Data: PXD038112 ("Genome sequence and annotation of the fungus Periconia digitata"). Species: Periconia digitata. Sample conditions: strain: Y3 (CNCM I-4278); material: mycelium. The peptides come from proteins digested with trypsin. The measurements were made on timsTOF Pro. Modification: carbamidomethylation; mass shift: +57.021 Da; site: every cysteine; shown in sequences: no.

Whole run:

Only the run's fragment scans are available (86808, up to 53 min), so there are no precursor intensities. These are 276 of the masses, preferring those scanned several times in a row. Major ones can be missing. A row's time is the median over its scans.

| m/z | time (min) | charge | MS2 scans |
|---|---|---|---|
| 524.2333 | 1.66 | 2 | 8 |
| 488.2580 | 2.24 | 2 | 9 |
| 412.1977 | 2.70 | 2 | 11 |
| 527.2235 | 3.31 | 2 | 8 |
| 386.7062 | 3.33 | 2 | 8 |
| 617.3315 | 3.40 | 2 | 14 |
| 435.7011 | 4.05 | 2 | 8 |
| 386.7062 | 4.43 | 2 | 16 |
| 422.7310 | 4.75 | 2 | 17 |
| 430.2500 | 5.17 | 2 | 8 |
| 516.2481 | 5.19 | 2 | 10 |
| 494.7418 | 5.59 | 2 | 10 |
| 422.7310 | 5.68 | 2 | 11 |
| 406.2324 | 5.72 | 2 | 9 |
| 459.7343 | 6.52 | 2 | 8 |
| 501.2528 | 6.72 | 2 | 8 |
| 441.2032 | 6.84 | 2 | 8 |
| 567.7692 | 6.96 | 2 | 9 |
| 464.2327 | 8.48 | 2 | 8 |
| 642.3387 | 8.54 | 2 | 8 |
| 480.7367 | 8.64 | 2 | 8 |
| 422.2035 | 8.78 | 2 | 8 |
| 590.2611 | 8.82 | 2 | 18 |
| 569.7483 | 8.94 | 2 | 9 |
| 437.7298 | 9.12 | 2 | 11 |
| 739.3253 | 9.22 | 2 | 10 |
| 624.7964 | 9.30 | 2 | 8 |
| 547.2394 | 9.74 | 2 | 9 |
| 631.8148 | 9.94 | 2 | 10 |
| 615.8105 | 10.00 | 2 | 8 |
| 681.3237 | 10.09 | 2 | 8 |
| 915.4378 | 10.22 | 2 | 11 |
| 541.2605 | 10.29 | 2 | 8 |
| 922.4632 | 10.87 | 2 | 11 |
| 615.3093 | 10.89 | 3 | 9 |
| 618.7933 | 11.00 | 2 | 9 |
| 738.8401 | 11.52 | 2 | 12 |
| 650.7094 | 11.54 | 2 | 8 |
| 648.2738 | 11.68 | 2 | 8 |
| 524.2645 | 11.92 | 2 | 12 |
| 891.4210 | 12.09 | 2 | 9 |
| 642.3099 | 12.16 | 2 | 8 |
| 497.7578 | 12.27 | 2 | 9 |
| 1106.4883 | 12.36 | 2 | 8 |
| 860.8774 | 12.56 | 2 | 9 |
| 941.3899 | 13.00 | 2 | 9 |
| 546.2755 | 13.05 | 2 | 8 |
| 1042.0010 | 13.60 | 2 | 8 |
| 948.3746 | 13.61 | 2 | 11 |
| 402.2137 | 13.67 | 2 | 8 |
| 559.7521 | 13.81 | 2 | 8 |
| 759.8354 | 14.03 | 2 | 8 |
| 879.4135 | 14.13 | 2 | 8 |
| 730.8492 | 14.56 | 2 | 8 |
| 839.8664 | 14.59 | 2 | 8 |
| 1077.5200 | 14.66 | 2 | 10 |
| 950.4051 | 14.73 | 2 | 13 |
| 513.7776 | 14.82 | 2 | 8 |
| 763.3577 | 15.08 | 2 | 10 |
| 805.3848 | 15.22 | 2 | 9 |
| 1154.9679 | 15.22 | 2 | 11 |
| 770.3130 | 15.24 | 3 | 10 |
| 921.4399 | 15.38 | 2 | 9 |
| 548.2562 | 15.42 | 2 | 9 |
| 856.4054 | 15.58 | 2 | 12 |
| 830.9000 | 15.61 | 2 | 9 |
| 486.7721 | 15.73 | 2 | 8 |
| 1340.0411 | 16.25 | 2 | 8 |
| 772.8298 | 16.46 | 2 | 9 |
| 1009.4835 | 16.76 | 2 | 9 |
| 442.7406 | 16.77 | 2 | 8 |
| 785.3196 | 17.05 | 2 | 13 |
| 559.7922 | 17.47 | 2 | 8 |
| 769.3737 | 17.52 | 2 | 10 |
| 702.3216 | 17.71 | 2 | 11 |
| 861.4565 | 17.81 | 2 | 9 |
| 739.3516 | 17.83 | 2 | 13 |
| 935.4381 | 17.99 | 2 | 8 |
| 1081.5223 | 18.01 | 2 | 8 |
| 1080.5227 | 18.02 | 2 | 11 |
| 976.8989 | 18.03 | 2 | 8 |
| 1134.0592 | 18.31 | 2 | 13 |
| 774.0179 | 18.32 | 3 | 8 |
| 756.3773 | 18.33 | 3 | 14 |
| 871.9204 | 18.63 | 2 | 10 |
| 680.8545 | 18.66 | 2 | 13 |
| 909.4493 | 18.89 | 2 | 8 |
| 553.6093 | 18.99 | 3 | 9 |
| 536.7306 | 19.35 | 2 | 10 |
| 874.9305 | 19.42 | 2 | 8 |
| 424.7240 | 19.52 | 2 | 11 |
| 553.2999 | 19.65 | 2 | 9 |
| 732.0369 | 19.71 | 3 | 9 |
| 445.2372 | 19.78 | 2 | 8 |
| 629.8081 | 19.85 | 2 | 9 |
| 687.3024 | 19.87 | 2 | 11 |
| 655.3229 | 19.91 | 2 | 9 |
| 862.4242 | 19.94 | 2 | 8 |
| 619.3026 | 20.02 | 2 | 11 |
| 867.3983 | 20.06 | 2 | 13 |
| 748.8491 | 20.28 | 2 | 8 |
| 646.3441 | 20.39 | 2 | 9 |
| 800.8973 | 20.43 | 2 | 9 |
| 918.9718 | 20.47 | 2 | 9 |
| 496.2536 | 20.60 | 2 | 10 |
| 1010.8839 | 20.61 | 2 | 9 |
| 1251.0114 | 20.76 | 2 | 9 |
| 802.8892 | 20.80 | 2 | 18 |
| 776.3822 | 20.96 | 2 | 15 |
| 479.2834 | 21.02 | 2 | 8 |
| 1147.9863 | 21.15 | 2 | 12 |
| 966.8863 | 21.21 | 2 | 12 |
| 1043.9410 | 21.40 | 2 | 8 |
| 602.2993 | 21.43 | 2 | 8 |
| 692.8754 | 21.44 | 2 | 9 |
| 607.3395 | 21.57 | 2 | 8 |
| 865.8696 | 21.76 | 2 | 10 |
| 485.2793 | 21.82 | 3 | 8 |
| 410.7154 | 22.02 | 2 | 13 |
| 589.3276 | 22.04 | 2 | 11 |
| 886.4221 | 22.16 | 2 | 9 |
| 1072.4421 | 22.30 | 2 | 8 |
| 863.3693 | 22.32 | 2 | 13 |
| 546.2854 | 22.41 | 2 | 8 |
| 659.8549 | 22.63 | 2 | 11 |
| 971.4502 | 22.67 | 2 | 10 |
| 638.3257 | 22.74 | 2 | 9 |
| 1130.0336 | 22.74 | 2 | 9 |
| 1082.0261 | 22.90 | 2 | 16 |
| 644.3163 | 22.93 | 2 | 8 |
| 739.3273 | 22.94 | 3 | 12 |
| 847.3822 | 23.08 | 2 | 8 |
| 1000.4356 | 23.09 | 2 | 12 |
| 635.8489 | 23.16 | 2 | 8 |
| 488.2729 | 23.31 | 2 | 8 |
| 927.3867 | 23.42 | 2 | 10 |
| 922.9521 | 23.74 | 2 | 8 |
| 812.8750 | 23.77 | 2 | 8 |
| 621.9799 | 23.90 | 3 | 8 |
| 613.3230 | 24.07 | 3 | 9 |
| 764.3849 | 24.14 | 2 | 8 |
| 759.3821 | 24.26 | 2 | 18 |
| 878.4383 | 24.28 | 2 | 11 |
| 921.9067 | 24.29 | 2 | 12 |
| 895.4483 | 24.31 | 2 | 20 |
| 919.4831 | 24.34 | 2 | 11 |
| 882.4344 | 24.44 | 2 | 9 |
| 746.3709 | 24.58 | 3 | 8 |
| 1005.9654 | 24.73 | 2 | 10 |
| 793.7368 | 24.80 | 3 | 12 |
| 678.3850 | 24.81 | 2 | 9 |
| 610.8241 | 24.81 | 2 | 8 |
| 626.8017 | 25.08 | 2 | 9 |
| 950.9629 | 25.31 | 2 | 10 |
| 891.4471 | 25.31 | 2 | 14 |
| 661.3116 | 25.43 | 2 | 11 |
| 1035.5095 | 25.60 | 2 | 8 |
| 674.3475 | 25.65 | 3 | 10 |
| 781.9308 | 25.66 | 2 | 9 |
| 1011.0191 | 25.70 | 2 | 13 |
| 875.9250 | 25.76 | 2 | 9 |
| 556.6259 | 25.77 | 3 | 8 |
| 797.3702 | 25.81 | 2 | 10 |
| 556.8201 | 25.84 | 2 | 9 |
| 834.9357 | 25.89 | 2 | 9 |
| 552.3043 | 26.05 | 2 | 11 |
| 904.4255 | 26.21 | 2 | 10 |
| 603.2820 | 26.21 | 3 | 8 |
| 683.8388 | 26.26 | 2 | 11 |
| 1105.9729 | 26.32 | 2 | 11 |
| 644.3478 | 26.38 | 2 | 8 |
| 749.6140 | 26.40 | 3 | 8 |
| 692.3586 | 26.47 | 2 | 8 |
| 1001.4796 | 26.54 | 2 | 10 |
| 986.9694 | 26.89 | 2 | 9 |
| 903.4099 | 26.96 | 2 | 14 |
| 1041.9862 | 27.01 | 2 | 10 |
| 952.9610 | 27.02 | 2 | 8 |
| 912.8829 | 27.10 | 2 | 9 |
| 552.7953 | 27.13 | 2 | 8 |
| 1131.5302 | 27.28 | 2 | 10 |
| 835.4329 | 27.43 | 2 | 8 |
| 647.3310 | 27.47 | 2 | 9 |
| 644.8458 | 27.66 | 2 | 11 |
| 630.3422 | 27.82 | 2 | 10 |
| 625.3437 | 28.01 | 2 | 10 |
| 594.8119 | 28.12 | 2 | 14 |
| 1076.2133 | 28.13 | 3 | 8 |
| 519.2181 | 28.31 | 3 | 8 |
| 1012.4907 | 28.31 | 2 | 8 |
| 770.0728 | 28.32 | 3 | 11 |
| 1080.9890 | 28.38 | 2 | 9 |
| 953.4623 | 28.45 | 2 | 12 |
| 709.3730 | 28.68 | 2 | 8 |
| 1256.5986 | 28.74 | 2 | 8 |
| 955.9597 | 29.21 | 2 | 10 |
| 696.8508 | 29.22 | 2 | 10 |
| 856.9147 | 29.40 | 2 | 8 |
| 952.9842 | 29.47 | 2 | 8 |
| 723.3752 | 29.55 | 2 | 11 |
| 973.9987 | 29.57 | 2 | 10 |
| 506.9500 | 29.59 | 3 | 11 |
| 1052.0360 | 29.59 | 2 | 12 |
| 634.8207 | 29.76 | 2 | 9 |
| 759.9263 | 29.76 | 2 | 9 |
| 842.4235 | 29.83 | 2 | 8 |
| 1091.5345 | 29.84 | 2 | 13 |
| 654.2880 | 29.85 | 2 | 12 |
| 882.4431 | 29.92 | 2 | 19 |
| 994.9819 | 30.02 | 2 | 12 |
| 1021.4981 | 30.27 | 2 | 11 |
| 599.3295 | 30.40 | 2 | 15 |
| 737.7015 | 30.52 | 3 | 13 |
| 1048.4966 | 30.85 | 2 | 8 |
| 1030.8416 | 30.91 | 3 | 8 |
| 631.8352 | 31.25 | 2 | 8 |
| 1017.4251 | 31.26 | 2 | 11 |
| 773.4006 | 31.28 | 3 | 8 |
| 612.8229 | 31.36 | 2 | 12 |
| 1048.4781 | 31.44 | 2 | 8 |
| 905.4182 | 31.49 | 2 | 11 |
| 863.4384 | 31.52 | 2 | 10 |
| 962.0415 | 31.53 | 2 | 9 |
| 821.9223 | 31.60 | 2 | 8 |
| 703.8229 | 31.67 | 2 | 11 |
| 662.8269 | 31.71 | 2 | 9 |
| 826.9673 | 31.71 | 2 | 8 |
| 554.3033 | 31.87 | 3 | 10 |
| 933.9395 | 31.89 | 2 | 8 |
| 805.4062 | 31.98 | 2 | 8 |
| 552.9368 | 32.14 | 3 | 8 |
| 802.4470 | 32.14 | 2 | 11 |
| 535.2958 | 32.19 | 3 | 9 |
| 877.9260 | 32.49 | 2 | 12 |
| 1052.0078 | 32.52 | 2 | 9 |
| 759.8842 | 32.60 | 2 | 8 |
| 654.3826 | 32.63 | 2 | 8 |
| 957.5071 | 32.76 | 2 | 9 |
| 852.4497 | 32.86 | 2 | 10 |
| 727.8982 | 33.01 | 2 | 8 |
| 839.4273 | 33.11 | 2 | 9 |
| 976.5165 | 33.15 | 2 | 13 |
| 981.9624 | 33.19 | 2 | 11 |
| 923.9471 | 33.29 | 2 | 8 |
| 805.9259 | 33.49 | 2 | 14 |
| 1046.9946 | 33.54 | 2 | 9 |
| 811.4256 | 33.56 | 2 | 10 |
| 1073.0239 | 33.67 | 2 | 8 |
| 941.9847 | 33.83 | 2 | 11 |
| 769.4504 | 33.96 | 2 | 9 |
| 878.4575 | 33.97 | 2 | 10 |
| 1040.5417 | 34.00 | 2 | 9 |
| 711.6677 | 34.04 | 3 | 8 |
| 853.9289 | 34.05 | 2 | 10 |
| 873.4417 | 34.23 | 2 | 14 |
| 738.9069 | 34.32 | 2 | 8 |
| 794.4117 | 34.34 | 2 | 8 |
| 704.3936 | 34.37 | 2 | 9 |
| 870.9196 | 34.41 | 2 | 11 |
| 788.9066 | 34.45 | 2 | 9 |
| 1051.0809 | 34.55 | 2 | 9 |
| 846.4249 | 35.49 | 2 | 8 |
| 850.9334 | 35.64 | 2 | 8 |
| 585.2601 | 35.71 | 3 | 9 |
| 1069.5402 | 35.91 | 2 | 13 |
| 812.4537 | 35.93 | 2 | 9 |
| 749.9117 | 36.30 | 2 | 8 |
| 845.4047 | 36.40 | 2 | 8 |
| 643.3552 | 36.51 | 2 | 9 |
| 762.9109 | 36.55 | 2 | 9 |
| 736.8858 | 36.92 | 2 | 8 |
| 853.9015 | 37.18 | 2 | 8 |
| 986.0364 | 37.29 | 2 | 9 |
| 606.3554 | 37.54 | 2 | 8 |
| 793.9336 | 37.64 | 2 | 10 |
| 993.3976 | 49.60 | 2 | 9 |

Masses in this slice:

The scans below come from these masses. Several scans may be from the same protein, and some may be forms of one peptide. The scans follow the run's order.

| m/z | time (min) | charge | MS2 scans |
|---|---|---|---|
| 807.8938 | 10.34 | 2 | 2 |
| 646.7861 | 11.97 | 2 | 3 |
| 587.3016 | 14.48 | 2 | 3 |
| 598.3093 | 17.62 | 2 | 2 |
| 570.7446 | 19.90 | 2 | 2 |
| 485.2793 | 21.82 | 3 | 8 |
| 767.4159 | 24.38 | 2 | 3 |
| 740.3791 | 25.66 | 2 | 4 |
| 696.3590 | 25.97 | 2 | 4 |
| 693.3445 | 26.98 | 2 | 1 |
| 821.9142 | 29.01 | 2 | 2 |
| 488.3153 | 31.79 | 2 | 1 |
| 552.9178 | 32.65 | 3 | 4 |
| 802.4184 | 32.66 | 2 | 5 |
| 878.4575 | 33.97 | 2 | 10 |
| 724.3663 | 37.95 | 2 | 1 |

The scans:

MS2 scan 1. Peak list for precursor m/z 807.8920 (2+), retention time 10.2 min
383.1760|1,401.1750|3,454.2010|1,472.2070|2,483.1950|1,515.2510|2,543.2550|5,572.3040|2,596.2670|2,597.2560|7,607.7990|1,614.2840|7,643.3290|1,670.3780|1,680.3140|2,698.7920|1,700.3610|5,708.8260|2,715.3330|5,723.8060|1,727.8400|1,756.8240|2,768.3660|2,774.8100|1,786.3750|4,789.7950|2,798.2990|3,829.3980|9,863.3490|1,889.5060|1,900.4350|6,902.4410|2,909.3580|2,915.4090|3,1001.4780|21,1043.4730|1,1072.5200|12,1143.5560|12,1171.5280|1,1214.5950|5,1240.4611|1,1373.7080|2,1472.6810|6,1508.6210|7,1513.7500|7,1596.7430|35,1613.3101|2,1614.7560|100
Fragment assignments:
- y5, 572.30
- y6 +A, 643.33
- y7 +G, 700.36
- y8 +E, 829.40
- y9 +A, 900.44
- y10 +T, 1001.48
- y11 +A, 1072.52
- y12 +A, 1143.56
- y13 +A, 1214.60
- y13++, 607.80
- y16 +NGS, 1472.68
- b5, 401.18
- b6 +A, 472.21
- b7 +A, 543.26
- b8 +A, 614.28
- b9 +T, 715.33
- b10 +A, 786.38
- b11 +E, 915.41
- b13 +GA, 1043.47
- b14 +Q, 1171.53
- y16-H2O++, 727.84
- b6-H2O, 454.20
- b8-H2O, 596.27
- b8-NH3, 597.26
- b10-H2O, 768.37
- a7, 515.25
- parent, 1614.76
Interpretation: AANGSAAATAEGAQEAPK
Posterior probability: 90%
Close rivals: none

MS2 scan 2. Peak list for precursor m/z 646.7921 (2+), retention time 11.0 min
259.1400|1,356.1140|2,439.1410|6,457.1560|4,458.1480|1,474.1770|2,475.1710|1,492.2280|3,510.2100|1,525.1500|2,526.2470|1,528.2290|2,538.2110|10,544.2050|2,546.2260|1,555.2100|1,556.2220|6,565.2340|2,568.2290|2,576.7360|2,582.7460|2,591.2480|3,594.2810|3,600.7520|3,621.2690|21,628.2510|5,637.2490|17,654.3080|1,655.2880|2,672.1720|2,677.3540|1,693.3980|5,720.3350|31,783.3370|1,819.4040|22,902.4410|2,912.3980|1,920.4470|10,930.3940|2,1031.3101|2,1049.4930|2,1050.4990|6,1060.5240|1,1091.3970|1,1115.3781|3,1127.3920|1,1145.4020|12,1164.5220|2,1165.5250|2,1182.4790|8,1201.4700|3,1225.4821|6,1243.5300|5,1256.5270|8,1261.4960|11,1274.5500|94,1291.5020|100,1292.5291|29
Fragment assignments:
- y4, 492.23
- y5 +E, 621.27
- y6 +V, 720.34
- y7 +V, 819.40
- y8 +T, 920.45
- y9 +E, 1049.49
- y10 +D, 1164.52
- b4, 474.18
- b8, 930.39
- y8-H2O, 902.44
- b4-NH3, 457.16
- b5-NH3, 556.22
- b6-H2O, 654.31
- b6-NH3, 655.29
- b7-H2O, 783.34
- b8-H2O, 912.40
- y10 M+1, 1165.53
Interpretation: QDETVVEESEK
Posterior probability: 99%
Close rivals: none

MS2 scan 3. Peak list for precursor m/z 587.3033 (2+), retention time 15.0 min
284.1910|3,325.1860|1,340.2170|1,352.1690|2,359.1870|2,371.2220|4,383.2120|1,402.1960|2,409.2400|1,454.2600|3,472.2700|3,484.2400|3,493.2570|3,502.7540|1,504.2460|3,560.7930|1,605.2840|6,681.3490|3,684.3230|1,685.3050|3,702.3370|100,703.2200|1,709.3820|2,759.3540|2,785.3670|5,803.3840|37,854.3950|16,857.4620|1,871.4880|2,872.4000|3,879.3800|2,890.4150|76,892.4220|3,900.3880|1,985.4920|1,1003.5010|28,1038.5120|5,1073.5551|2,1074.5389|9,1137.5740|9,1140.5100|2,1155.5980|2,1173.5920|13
Fragment assignments:
- y5, 605.28
- y6 +P, 702.34
- y7 +T, 803.38
- y7++, 402.20
- y8 +S, 890.42
- y9 +L, 1003.50
- y10 +A, 1074.54
- b3 +VAL, 284.19
- b4 +S, 371.22
- b5 +T, 472.27
- y6-H2O, 684.32
- y6-NH3, 685.31
- y7-H2O, 785.37
- y8-H2O, 872.40
- y9-H2O, 985.49
- b5-H2O, 454.26
Interpretation: VALSTPTEAER
Posterior probability: 99%
Close rivals: none

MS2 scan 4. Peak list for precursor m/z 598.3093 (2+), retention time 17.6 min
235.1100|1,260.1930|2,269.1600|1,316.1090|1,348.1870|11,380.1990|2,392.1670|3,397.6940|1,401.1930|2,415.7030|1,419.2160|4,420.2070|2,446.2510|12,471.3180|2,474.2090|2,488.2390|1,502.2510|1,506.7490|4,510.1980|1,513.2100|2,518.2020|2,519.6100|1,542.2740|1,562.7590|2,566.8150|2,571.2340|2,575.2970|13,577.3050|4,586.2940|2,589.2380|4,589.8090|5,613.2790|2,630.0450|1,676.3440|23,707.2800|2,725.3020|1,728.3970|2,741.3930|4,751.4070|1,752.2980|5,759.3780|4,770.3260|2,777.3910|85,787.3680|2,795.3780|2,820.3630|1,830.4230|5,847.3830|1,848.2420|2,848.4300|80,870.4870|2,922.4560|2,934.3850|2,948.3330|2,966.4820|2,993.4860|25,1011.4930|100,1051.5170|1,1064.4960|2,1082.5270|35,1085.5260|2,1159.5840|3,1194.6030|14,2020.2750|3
Fragment assignments:
- y2 +LK, 260.19
- y4 +GE, 446.25
- y5 +E, 575.30
- y6 +T, 676.34
- y7 +T, 777.39
- y8 +A, 848.43
- y9 +Y, 1011.49
- y10 +A, 1082.53
- b3 +LAY, 348.19
- y7-H2O, 759.38
- y7-H2O++, 380.20
- y8-H2O, 830.42
- y9-H2O, 993.49
- int. EGE, 316.11
Interpretation: LAYATTEGELK
Posterior probability: 99%
Close rivals: none

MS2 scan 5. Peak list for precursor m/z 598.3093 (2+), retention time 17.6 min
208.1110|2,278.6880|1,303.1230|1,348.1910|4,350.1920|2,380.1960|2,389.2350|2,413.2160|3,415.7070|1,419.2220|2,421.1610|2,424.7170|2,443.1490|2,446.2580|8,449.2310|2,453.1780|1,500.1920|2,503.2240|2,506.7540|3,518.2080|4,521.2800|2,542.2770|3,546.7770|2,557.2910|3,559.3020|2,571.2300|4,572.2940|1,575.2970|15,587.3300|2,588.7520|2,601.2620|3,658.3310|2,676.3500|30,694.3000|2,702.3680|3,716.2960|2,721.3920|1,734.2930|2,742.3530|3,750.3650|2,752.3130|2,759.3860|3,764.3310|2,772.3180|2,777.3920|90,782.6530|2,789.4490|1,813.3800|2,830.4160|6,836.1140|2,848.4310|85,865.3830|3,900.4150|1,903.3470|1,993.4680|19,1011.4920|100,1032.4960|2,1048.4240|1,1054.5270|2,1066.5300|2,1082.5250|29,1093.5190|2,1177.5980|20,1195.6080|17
The same precursor as scan 4 and at about the same time. Shared peaks include that scan's b3, y4, y5, y6, y7, y8, y9 and y10.
Fragment assignments:
- y3 +ELK, 389.24
- y4 +G, 446.26
- y5 +E, 575.30
- y6 +T, 676.35
- y7 +T, 777.39
- y8 +A, 848.43
- y8++, 424.72
- y9 +Y, 1011.49
- y10 +A, 1082.53
- b3 +LAY, 348.19
- b4 +A, 419.22
- b7 +TTE, 750.37
- y5-H2O, 557.29
- y6-H2O, 658.33
- y7-H2O, 759.39
- y7-H2O++, 380.20
- y8-H2O, 830.42
- y8-H2O++, 415.71
- y9-H2O, 993.47
- parent, 1195.61
Interpretation: LAYATTEGELK
Posterior probability: 99%
Close rivals: none

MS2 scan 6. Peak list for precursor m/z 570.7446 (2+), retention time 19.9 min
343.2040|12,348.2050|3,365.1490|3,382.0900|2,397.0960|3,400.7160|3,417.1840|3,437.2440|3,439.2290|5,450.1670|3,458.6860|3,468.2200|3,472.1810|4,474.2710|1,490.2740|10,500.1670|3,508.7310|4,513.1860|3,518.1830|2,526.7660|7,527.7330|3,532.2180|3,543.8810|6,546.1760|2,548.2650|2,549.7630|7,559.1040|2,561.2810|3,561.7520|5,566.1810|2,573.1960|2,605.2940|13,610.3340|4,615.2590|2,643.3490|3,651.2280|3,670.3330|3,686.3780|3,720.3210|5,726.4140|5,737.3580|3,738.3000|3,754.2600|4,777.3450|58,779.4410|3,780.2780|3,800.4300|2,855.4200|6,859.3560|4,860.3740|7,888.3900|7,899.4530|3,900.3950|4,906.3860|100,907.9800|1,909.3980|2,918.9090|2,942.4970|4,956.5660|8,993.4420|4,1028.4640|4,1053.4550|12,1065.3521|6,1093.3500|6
Fragment assignments:
- y3 +PAR, 343.20
- y4 +F, 490.27
- y5 +D, 605.29
- y6 +D, 720.32
- y7 +G, 777.35
- y8 +E, 906.39
- y9 +F, 1053.46
- b6, 651.23
- y8-H2O, 888.39
- b5-H2O, 518.18
- b7-H2O, 780.28
- parent-H2O++, 561.75
Interpretation: SFEGDDFPAR
Posterior probability: 99%
Close rivals: none

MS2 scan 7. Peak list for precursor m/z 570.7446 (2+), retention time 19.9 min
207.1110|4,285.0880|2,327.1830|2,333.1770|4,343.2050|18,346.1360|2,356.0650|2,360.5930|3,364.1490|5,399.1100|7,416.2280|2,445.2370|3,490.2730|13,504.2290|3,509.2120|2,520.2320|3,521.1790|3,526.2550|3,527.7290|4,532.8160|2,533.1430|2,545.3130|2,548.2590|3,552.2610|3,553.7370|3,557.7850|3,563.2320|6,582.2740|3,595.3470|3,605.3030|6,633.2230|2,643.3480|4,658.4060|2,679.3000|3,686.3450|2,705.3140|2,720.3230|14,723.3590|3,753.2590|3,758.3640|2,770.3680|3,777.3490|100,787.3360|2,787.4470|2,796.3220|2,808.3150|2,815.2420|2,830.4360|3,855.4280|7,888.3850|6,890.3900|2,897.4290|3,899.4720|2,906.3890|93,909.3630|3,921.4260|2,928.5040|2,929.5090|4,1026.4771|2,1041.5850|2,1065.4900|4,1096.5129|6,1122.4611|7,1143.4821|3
Same precursor as scan 6 and at about the same time. Recurring here: scan 6's y3, y4, y5, y6, y7 and y8.
Fragment assignments:
- y3 +PAR, 343.21
- y4 +F, 490.27
- y5 +D, 605.30
- y6 +D, 720.32
- y7 +G, 777.35
- y8 +E, 906.39
- b3 +SFE, 364.15
- y8-H2O, 888.39
- b3-H2O, 346.14
- b6-H2O, 633.22
- a2, 207.11
Interpretation: SFEGDDFPAR
Posterior probability: 99%
Close rivals: none

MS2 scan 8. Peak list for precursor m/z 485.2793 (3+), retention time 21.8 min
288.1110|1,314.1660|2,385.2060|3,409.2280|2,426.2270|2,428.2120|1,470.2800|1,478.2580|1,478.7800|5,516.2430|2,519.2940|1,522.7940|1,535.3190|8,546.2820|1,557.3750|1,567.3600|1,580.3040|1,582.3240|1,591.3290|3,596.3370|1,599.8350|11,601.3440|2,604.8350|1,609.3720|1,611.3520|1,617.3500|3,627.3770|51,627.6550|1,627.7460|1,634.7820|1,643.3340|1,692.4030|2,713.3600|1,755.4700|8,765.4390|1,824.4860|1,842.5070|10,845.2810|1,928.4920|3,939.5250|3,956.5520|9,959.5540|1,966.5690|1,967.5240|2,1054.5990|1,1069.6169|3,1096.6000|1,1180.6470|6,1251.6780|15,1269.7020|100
Fragment assignments:
- y5, 627.38
- y6 +K, 755.47
- y7 +S, 842.51
- y8 +N, 956.55
- y8++, 478.78
- y9 +L, 1069.62
- y9++, 535.32
- y10++ +E, 599.84
- y11 +A, 1269.70
- b4, 385.21
- b10++, 519.29
- y5-H2O, 609.37
- y7-H2O, 824.49
- y8-NH3, 939.53
- y10-H2O, 1180.65
- y10-NH3++, 591.33
- y11-H2O, 1251.68
- int. IAE, 314.17
- int. AELN, 428.21
Interpretation: AIAELNSKPILER
Posterior probability: 99%
Close rivals: none

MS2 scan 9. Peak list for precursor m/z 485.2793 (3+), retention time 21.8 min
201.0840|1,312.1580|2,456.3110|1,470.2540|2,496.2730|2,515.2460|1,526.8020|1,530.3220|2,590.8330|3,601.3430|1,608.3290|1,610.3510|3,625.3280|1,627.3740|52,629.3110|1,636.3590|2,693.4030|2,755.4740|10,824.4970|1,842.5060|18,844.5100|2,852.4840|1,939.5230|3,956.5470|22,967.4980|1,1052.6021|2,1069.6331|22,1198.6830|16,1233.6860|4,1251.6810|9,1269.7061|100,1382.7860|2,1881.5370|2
Same precursor as scan 8 and at about the same time. Recurring here: that scan's y5, y6, y7, y8, y9 and y11.
Fragment assignments:
- y4, 530.32
- y5 +P, 627.37
- y6 +K, 755.47
- y7 +S, 842.51
- y8 +N, 956.55
- y9 +L, 1069.63
- y10 +E, 1198.68
- y11 +A, 1269.71
- y12 +I, 1382.79
- y5-NH3, 610.35
- y7-H2O, 824.50
- y8-NH3, 939.52
- y9-NH3, 1052.60
- y9-NH3++, 526.80
- y10-H2O++, 590.83
- y11-H2O, 1251.68
- int. AE, 201.08
Interpretation: AIAELNSKPILER
Posterior probability: 99%
Close rivals: none

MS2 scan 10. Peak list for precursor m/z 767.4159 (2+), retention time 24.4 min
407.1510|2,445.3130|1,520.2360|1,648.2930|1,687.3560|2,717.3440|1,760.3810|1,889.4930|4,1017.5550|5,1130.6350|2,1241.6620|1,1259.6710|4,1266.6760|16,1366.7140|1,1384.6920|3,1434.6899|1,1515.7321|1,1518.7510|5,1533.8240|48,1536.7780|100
Fragment assignments:
- y12, 1266.68
Interpretation: APVPAQEQGLALPSR
Posterior probability: 60%
Close rivals: other (40%)

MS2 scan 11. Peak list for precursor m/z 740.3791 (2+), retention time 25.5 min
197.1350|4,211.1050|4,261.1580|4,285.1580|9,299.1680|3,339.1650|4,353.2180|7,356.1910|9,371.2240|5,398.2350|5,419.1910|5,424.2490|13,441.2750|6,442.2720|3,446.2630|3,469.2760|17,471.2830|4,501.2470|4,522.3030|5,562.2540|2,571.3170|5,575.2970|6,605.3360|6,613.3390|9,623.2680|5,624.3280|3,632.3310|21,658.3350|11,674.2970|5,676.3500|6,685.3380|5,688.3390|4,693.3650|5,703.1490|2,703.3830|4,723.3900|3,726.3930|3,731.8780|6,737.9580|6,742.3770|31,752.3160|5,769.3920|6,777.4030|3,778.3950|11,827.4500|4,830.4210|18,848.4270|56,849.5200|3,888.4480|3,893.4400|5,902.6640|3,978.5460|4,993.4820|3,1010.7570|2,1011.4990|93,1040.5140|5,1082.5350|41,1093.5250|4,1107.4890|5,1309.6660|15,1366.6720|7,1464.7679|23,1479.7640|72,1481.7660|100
Relative to scan 4, the neutral mass is about 284.14 Da heavier. Shared peaks include scan 4's y5, y6, y7, y8, y9 and y10. Moved by the same mass: scan 4's b3 to 632.33 (b6 here).
Fragment assignments:
- y4, 446.26
- y5 +E, 575.30
- y6 +T, 676.35
- y7 +T, 777.40
- y8 +A, 848.43
- y9 +Y, 1011.50
- y10 +A, 1082.54
- y12 +NL, 1309.67
- y13 +G, 1366.67
- b3 +IGN, 285.16
- b4 +L, 398.24
- b5 +A, 469.28
- b6 +Y, 632.33
- b7 +A, 703.38
- y3-H2O, 371.22
- y6-H2O, 658.34
- y8-H2O, 830.42
- y9-H2O, 993.48
- b9-NH3, 888.45
- parent-NH3++, 731.88
- parent, 1479.76
- int. GNLA, 356.19
Interpretation: IGNLAYATTEGELK
Posterior probability: 99%
Close rivals: none

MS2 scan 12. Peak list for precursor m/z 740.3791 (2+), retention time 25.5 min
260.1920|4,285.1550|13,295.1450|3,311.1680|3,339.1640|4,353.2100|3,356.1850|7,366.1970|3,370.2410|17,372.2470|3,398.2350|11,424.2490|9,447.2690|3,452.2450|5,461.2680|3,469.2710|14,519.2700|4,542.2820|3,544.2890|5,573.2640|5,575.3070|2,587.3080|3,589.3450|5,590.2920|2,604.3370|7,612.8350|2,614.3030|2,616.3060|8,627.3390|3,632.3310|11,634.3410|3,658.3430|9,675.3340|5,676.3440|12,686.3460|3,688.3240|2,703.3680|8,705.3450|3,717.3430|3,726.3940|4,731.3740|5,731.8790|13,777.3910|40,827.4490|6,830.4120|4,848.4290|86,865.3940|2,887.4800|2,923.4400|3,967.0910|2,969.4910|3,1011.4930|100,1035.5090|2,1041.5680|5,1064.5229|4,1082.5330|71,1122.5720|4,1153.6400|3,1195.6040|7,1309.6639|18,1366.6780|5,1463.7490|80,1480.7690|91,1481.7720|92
The same precursor as scan 11 and at about the same time. Shared peaks include scan 11's y5, y6, y7, y8, y9, y10, y12 and y13.
Fragment assignments:
- y2 +LK, 260.19
- y5 +EGE, 575.31
- y6 +T, 676.34
- y7 +T, 777.39
- y8 +A, 848.43
- y9 +Y, 1011.49
- y10 +A, 1082.53
- y11 +L, 1195.60
- y12 +N, 1309.66
- y13 +G, 1366.68
- b3 +IGN, 285.16
- b4 +L, 398.24
- b5 +A, 469.27
- b6 +Y, 632.33
- b7 +A, 703.37
- y6-H2O, 658.34
- y8-H2O, 830.41
- y10-H2O, 1064.52
- y13-NH3++, 675.33
- b5-NH3, 452.25
- b7-NH3, 686.35
- a4, 370.24
- a6, 604.34
- parent-H2O++, 731.37
- parent-NH3++, 731.88
Interpretation: IGNLAYATTEGELK
Posterior probability: 99%
Close rivals: none

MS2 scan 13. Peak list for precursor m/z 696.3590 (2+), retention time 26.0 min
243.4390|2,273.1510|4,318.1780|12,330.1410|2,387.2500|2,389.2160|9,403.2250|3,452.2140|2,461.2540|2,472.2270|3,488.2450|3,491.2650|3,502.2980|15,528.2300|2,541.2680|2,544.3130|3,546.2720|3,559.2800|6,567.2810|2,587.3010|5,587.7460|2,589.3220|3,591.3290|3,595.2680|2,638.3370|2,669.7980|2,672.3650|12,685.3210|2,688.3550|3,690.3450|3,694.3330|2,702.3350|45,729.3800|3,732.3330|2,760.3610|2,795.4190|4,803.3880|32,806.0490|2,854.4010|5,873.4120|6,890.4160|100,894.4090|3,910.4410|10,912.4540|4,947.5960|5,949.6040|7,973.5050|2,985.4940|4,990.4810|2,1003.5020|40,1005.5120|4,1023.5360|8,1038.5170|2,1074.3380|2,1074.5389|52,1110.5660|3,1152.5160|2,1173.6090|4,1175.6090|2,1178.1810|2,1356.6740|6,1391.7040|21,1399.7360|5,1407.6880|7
Against scan 3, the neutral mass is about 218.11 Da heavier. Recurring here: that scan's y6, y7, y8, y9 and y10. Moved by the same mass: that scan's b3 to 502.30 (b5 here), b4 to 589.32 (b6 here).
Fragment assignments:
- y6, 702.34
- y7 +T, 803.39
- y8 +S, 890.42
- y9 +L, 1003.50
- y10 +A, 1074.54
- y11 +V, 1173.61
- y11++, 587.30
- b3 +AFV, 318.18
- b4 +A, 389.22
- b5 +L, 502.30
- b6 +S, 589.32
- y6-NH3, 685.32
- y9-H2O, 985.49
- b7-H2O, 672.37
- parent, 1391.70
- int. PTEAE, 528.23
Interpretation: AFVALSTPTEAER
Posterior probability: 99%
Close rivals: none

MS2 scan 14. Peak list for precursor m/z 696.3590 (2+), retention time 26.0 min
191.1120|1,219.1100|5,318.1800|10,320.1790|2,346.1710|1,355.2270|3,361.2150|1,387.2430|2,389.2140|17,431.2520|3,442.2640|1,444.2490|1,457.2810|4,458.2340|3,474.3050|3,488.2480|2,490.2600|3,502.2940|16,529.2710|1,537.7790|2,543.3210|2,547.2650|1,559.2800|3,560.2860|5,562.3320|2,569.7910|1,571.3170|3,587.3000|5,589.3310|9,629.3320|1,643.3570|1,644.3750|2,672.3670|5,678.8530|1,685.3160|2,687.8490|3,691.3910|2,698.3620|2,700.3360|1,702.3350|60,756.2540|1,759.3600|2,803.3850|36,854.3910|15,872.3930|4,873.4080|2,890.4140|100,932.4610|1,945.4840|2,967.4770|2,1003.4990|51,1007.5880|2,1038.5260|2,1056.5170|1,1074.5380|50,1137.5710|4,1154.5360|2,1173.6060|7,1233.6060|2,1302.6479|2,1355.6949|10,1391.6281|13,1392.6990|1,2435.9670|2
The same precursor as scan 13 and at about the same time. The peaks in common include scan 13's b6, y6, y7, y8, y9, y10, y11 and y11++.
Fragment assignments:
- y6, 702.34
- y7 +T, 803.39
- y8 +S, 890.41
- y9 +L, 1003.50
- y10 +A, 1074.54
- y10++, 537.78
- y11 +V, 1173.61
- y11++, 587.30
- b2 +AF, 219.11
- b3 +V, 318.18
- b4 +A, 389.21
- b5 +L, 502.29
- b6 +S, 589.33
- y6-NH3, 685.32
- y8-H2O, 872.39
- y10-H2O, 1056.52
- y12-H2O, 1302.65
- b6-H2O, 571.32
- b7-H2O, 672.37
- a5, 474.31
- parent-NH3++, 687.85
Interpretation: AFVALSTPTEAER
Posterior probability: 99%
Close rivals: none

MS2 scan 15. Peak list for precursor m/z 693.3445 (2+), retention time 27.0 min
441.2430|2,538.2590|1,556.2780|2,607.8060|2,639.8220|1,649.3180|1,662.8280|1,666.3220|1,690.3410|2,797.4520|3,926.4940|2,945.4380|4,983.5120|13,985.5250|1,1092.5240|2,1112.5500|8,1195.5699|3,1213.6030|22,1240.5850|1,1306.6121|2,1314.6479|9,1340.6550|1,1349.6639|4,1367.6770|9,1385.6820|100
Fragment assignments:
- y3 +FFK, 441.24
- y4 +D, 556.28
- y6 +LK, 797.45
- y7 +E, 926.49
- y8 +G, 983.51
- y9 +E, 1112.55
- y10 +T, 1213.60
- y11 +T, 1314.65
- b9, 945.44
- b10 +F, 1092.52
- y4-H2O, 538.26
- y10-H2O, 1195.57
- y11-NH3++, 649.32
- parent, 1385.68
Interpretation: ATTEGELKDFFK
Posterior probability: 99%
Close rivals: none

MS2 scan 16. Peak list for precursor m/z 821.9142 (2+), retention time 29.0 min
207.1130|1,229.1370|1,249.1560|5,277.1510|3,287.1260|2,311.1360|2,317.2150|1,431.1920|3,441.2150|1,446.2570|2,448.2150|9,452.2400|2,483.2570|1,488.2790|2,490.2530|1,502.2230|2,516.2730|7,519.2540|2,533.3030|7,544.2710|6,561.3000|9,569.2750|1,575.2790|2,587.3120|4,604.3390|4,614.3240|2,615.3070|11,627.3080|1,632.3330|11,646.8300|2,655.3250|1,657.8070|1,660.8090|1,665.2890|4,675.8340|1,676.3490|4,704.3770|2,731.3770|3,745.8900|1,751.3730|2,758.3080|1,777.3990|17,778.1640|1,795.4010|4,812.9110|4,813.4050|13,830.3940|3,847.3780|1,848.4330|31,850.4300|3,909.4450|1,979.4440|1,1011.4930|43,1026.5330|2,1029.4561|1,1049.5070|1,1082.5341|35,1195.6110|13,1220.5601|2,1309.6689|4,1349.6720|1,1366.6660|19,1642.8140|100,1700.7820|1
Compared with scan 11, this peptide measures about 163.07 Da heavier. Recurring here: scan 11's y4, y6, y7, y8, y9, y10, y12 and y13. Shifted by that mass: that scan's b4 to 561.30 (b5 here), b5 to 632.33 (b6 here), b6 to 795.40 (b7 here).
Fragment assignments:
- y4, 446.26
- y6 +TE, 676.35
- y7 +T, 777.40
- y8 +A, 848.43
- y9 +Y, 1011.49
- y10 +A, 1082.53
- y11 +L, 1195.61
- y12 +N, 1309.67
- y12++, 655.33
- y13 +G, 1366.67
- b2 +YI, 277.15
- b4 +GN, 448.22
- b5 +L, 561.30
- b6 +A, 632.33
- b7 +Y, 795.40
- y12-NH3++, 646.83
- y13-NH3, 1349.67
- y14-H2O++, 731.38
- b4-NH3, 431.19
- b5-NH3, 544.27
- b6-H2O, 614.32
- b6-NH3, 615.31
- a2, 249.16
- a5, 533.30
- a6, 604.34
- parent-H2O++, 812.91
- parent-NH3++, 813.41
- parent, 1642.81
Interpretation: YIGNLAYATTEGELK
Posterior probability: 99%
Close rivals: none

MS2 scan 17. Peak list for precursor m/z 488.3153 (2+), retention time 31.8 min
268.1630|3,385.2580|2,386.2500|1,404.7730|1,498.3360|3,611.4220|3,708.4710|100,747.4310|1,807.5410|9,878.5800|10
Fragment assignments:
- y3 +PIR, 385.26
- y4 +I, 498.34
- y5 +L, 611.42
- y6 +P, 708.47
- y7 +V, 807.54
- y8 +A, 878.58
- b3 +PAV, 268.16
Interpretation: PAVPLIPIR
Posterior probability: 99%
Close rivals: none

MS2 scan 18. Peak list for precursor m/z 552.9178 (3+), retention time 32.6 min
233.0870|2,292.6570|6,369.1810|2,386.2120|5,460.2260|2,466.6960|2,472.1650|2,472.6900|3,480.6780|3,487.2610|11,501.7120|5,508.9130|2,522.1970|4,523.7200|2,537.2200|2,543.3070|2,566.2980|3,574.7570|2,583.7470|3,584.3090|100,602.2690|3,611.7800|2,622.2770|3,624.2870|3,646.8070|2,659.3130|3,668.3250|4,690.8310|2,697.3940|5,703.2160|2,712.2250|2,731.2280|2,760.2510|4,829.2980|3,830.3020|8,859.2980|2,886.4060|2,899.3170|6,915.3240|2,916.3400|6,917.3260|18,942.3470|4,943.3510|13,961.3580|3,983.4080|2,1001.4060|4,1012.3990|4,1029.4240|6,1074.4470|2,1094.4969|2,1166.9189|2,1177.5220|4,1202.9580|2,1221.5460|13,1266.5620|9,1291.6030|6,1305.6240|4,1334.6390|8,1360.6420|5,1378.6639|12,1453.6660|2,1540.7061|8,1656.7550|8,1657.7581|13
Fragment assignments:
- y3 +NPR, 386.21
- y4 +T, 487.26
- y5 +P, 584.31
- y5++, 292.66
- y6 +I, 697.39
- y10++, 583.75
- y12 +LV, 1378.66
- b6, 760.25
- b7 +V, 859.30
- y3-NH3, 369.18
- y5-H2O, 566.30
- y10-H2O++, 574.76
- y11-H2O++, 624.29
- y12-H2O, 1360.64
- b8-H2O, 942.35
Interpretation: DYLVESVTIPTNPR and an iron(III) ion in place of three protons (+52.911 Da), position not fixed by the fragments
Posterior probability: 90%
Close rivals: none

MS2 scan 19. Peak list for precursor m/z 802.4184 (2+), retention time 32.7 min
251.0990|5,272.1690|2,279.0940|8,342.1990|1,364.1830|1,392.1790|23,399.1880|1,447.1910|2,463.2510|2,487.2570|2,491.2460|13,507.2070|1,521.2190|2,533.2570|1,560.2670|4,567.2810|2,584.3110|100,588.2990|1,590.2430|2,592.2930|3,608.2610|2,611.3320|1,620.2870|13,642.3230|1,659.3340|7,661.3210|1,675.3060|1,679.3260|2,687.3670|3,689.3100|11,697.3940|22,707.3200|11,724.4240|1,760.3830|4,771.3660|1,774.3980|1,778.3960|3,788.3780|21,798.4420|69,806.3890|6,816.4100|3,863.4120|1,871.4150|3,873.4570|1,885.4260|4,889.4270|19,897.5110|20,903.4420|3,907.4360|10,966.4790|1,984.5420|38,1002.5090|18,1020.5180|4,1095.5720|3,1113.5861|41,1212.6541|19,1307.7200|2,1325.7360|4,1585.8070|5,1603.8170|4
Relative to scan 18, this peptide measures about 52.91 Da lighter. Shared peaks include scan 18's y4, y5 and y6. Shifted by that mass: that scan's b7 to 806.39, y12 to 1325.74.
Fragment assignments:
- y2 +PR, 272.17
- y4 +TN, 487.26
- y5 +P, 584.31
- y6 +I, 697.39
- y7 +T, 798.44
- y8 +V, 897.51
- y9 +S, 984.54
- y10 +E, 1113.59
- y11 +V, 1212.65
- y12 +L, 1325.74
- b2 +DY, 279.09
- b3 +L, 392.18
- b4 +V, 491.25
- b5 +E, 620.29
- b6 +S, 707.32
- b7 +V, 806.39
- b8 +T, 907.44
- b9 +I, 1020.52
- y5-NH3, 567.28
- y10-H2O, 1095.57
- y12-H2O, 1307.72
- b6-H2O, 689.31
- b7-H2O, 788.38
- b8-H2O, 889.43
- b9-H2O, 1002.51
- a2, 251.10
- a3, 364.18
- a4, 463.25
- a5, 592.29
- a6, 679.33
- a7, 778.40
- parent, 1603.82
- int. LVE, 342.20
Interpretation: DYLVESVTIPTNPR
Posterior probability: 99%
Close rivals: none

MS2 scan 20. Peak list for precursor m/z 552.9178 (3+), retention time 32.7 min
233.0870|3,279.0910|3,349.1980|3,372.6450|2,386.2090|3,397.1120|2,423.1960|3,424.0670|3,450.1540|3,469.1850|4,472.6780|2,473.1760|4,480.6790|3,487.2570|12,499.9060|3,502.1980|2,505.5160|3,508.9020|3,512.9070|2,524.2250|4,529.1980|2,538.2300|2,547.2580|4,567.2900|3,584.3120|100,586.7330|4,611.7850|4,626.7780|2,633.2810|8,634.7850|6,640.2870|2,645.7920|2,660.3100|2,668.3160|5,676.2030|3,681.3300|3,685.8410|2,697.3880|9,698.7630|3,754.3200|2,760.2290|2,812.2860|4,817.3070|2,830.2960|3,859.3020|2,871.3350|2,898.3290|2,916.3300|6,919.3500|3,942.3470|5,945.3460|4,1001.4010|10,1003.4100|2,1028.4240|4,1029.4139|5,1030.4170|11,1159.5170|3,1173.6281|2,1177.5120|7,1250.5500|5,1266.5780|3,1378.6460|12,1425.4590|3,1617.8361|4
The same precursor as scan 18 and at about the same time. Shared peaks include scan 18's b7, y3, y4, y5, y6 and y12.
Fragment assignments:
- y3 +NPR, 386.21
- y4 +T, 487.26
- y5 +P, 584.31
- y6 +I, 697.39
- y6++, 349.20
- y11++, 633.28
- y12 +L, 1378.65
- b2 +DY, 279.09
- b6, 760.23
- b7 +V, 859.30
- y5-NH3, 567.29
- b8-H2O, 942.35
Interpretation: DYLVESVTIPTNPR + an iron(III) ion in place of three protons (+52.911 Da) (site open)
Posterior probability: 90%
Close rivals: none

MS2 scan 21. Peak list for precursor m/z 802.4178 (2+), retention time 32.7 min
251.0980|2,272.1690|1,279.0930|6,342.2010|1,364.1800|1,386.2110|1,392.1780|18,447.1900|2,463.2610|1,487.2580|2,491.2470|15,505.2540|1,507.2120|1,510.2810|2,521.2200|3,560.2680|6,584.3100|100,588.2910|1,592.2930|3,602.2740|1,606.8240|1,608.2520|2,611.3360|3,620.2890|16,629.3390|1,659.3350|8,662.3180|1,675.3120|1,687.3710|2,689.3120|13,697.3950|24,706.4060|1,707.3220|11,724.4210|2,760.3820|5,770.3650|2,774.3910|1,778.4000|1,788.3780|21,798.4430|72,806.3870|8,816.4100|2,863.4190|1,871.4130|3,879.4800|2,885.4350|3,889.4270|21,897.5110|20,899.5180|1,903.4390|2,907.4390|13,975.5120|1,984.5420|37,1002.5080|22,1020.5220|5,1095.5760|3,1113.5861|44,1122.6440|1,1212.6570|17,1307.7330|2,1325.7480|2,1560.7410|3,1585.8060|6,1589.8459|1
The same precursor as scan 19 and at about the same time. The peaks in common include scan 19's y5, y6, y7, y8, y9, y10, y11 and y12.
Fragment assignments:
- y2 +PR, 272.17
- y3 +N, 386.21
- y4 +T, 487.26
- y5 +P, 584.31
- y6 +I, 697.40
- y7 +T, 798.44
- y8 +V, 897.51
- y9 +S, 984.54
- y10 +E, 1113.59
- y11 +V, 1212.66
- y11++, 606.82
- y12 +L, 1325.75
- b2 +DY, 279.09
- b3 +L, 392.18
- b4 +V, 491.25
- b5 +E, 620.29
- b6 +S, 707.32
- b7 +V, 806.39
- b8 +T, 907.44
- b9 +I, 1020.52
- y10-H2O, 1095.58
- y12-H2O, 1307.73
- b5-H2O, 602.27
- b6-H2O, 689.31
- b7-H2O, 788.38
- b8-H2O, 889.43
- b9-H2O, 1002.51
- a2, 251.10
- a3, 364.18
- a5, 592.29
- int. LVE, 342.20
Interpretation: DYLVESVTIPTNPR
Posterior probability: 99%
Close rivals: none

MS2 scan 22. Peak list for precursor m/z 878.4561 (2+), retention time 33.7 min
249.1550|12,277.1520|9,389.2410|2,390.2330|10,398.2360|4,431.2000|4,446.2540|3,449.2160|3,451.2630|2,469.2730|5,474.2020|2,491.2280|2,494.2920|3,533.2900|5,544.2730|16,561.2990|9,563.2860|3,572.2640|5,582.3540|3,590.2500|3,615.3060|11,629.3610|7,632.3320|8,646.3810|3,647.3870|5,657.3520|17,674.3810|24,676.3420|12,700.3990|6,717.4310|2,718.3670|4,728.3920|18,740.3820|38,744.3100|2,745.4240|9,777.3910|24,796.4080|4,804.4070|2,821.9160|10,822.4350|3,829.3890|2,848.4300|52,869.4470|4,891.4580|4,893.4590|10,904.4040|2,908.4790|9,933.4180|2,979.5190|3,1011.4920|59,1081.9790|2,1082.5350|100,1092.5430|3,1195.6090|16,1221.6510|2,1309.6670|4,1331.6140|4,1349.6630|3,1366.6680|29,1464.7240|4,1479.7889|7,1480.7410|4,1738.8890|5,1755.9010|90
Relative to scan 16, the neutral mass is about 113.08 Da heavier. Recurring here: that scan's y6, y7, y8, y9, y10, y11, y12 and y13. Moved by the same mass: that scan's b2 to 390.23 (b3 here), b4 to 561.30 (b5 here), b5 to 674.38 (b6 here), b6 to 745.42 (b7 here), b7 to 908.48 (b8 here).
Fragment assignments:
- y3 +ELK, 389.24
- y4 +G, 446.25
- y6 +TE, 676.34
- y7 +T, 777.39
- y8 +A, 848.43
- y9 +Y, 1011.49
- y10 +A, 1082.54
- y11 +L, 1195.61
- y12 +N, 1309.67
- y13 +G, 1366.67
- y14++ +I, 740.38
- y15++ +Y, 821.92
- b2 +LY, 277.15
- b3 +I, 390.23
- b5 +GN, 561.30
- b6 +L, 674.38
- b7 +A, 745.42
- b8 +Y, 908.48
- b9 +A, 979.52
- b5-NH3, 544.27
- b6-NH3, 657.35
- b7-NH3, 728.39
- b8-NH3, 891.46
- b13-H2O, 1349.66
- a2, 249.16
- parent-H2O++, 869.45
- parent, 1755.90
- int. IGNL, 398.24
Interpretation: LYIGNLAYATTEGELK
Posterior probability: 99%
Close rivals: none

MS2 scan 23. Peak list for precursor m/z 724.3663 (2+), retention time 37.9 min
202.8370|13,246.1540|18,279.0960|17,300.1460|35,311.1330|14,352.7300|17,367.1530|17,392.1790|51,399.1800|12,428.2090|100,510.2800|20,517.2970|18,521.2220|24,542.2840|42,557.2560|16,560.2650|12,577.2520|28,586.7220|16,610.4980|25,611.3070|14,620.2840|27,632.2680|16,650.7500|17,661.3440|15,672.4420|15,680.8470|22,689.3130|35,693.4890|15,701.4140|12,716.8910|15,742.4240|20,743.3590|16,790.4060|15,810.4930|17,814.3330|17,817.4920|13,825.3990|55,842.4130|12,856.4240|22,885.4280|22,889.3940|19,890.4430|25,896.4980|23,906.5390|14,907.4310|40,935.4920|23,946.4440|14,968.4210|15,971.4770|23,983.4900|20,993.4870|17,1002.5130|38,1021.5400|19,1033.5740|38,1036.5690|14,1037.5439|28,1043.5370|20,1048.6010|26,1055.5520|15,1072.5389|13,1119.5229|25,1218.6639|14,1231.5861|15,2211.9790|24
Against scan 21, this peptide measures about 156.10 Da lighter. The peaks in common include scan 21's b2, b3, b5 and b8. Moved by the same mass: that scan's y5 to 428.21 (y4 here).
Fragment assignments:
- y4, 428.21
- b2 +DY, 279.10
- b3 +L, 392.18
- b5 +VE, 620.28
- b8 +SVT, 907.43
- b6-H2O, 689.31
- b9-H2O, 1002.51
Interpretation: DYLVESVTIPTNP
Posterior probability: 80%
Close rivals: other (20%)

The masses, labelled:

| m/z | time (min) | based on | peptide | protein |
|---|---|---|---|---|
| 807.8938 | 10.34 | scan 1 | AANGSAAATAEGAQEAPK | Ubiquitin carboxyl-terminal hydrolase (A0A9W4UHZ7) |
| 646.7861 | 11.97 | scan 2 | QDETVVEESEK | Ubiquitin carboxyl-terminal hydrolase (A0A9W4UHZ7) |
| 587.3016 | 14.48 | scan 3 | VALSTPTEAER | RRM domain-containing protein (A0A9W4UMH0) |
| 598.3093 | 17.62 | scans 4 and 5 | LAYATTEGELK | RRM domain-containing protein (A0A9W4UMH0) |
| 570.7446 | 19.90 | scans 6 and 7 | SFEGDDFPAR | Ubiquitin carboxyl-terminal hydrolase (A0A9W4UHZ7) |
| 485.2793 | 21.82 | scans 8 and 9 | AIAELNSKPILER | RRM domain-containing protein (A0A9W4UMH0) |
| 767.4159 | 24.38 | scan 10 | APVPAQEQGLALPSR (uncertain) | Ubiquitin carboxyl-terminal hydrolase (A0A9W4UHZ7), if the peptide is right |
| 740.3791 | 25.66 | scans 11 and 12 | IGNLAYATTEGELK | RRM domain-containing protein (A0A9W4UMH0) |
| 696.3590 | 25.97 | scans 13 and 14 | AFVALSTPTEAER | RRM domain-containing protein (A0A9W4UMH0) |
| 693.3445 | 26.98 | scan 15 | ATTEGELKDFFK | RRM domain-containing protein (A0A9W4UMH0) |
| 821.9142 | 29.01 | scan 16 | YIGNLAYATTEGELK | RRM domain-containing protein (A0A9W4UMH0) |
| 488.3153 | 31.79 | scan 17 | PAVPLIPIR | Ubiquitin carboxyl-terminal hydrolase (A0A9W4UHZ7) |
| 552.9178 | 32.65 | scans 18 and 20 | DYLVESVTIPTNPR with an iron(III) ion in place of three protons (+52.911 Da); the site is not settled | RRM domain-containing protein (A0A9W4UMH0) |
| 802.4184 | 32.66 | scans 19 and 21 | DYLVESVTIPTNPR | RRM domain-containing protein (A0A9W4UMH0) |
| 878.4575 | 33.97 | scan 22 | LYIGNLAYATTEGELK | RRM domain-containing protein (A0A9W4UMH0) |
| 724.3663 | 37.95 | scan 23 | DYLVESVTIPTNP (uncertain) | RRM domain-containing protein (A0A9W4UMH0), if the peptide is right |

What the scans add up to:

- Scans 1, 2, 6, 7 and 17: 4 peptides of Ubiquitin carboxyl-terminal hydrolase (PDIGIT_LOCUS10014, A0A9W4UHZ7). These scans cover residues 205-214, 246-256, 315-323 and 350-367 of its 891 residues. Scan 10 may belong here too.
- Scans 3, 4, 5, 8, 9, 11, 12, 13, 14, 15, 16, 18, 19, 20, 21 and 22: 9 peptides of RRM domain-containing protein (PDIGIT_LOCUS10049, A0A9W4UMH0). These scans cover residues 49-82 and 90-115 of its 367 residues. Scan 23 may belong here too.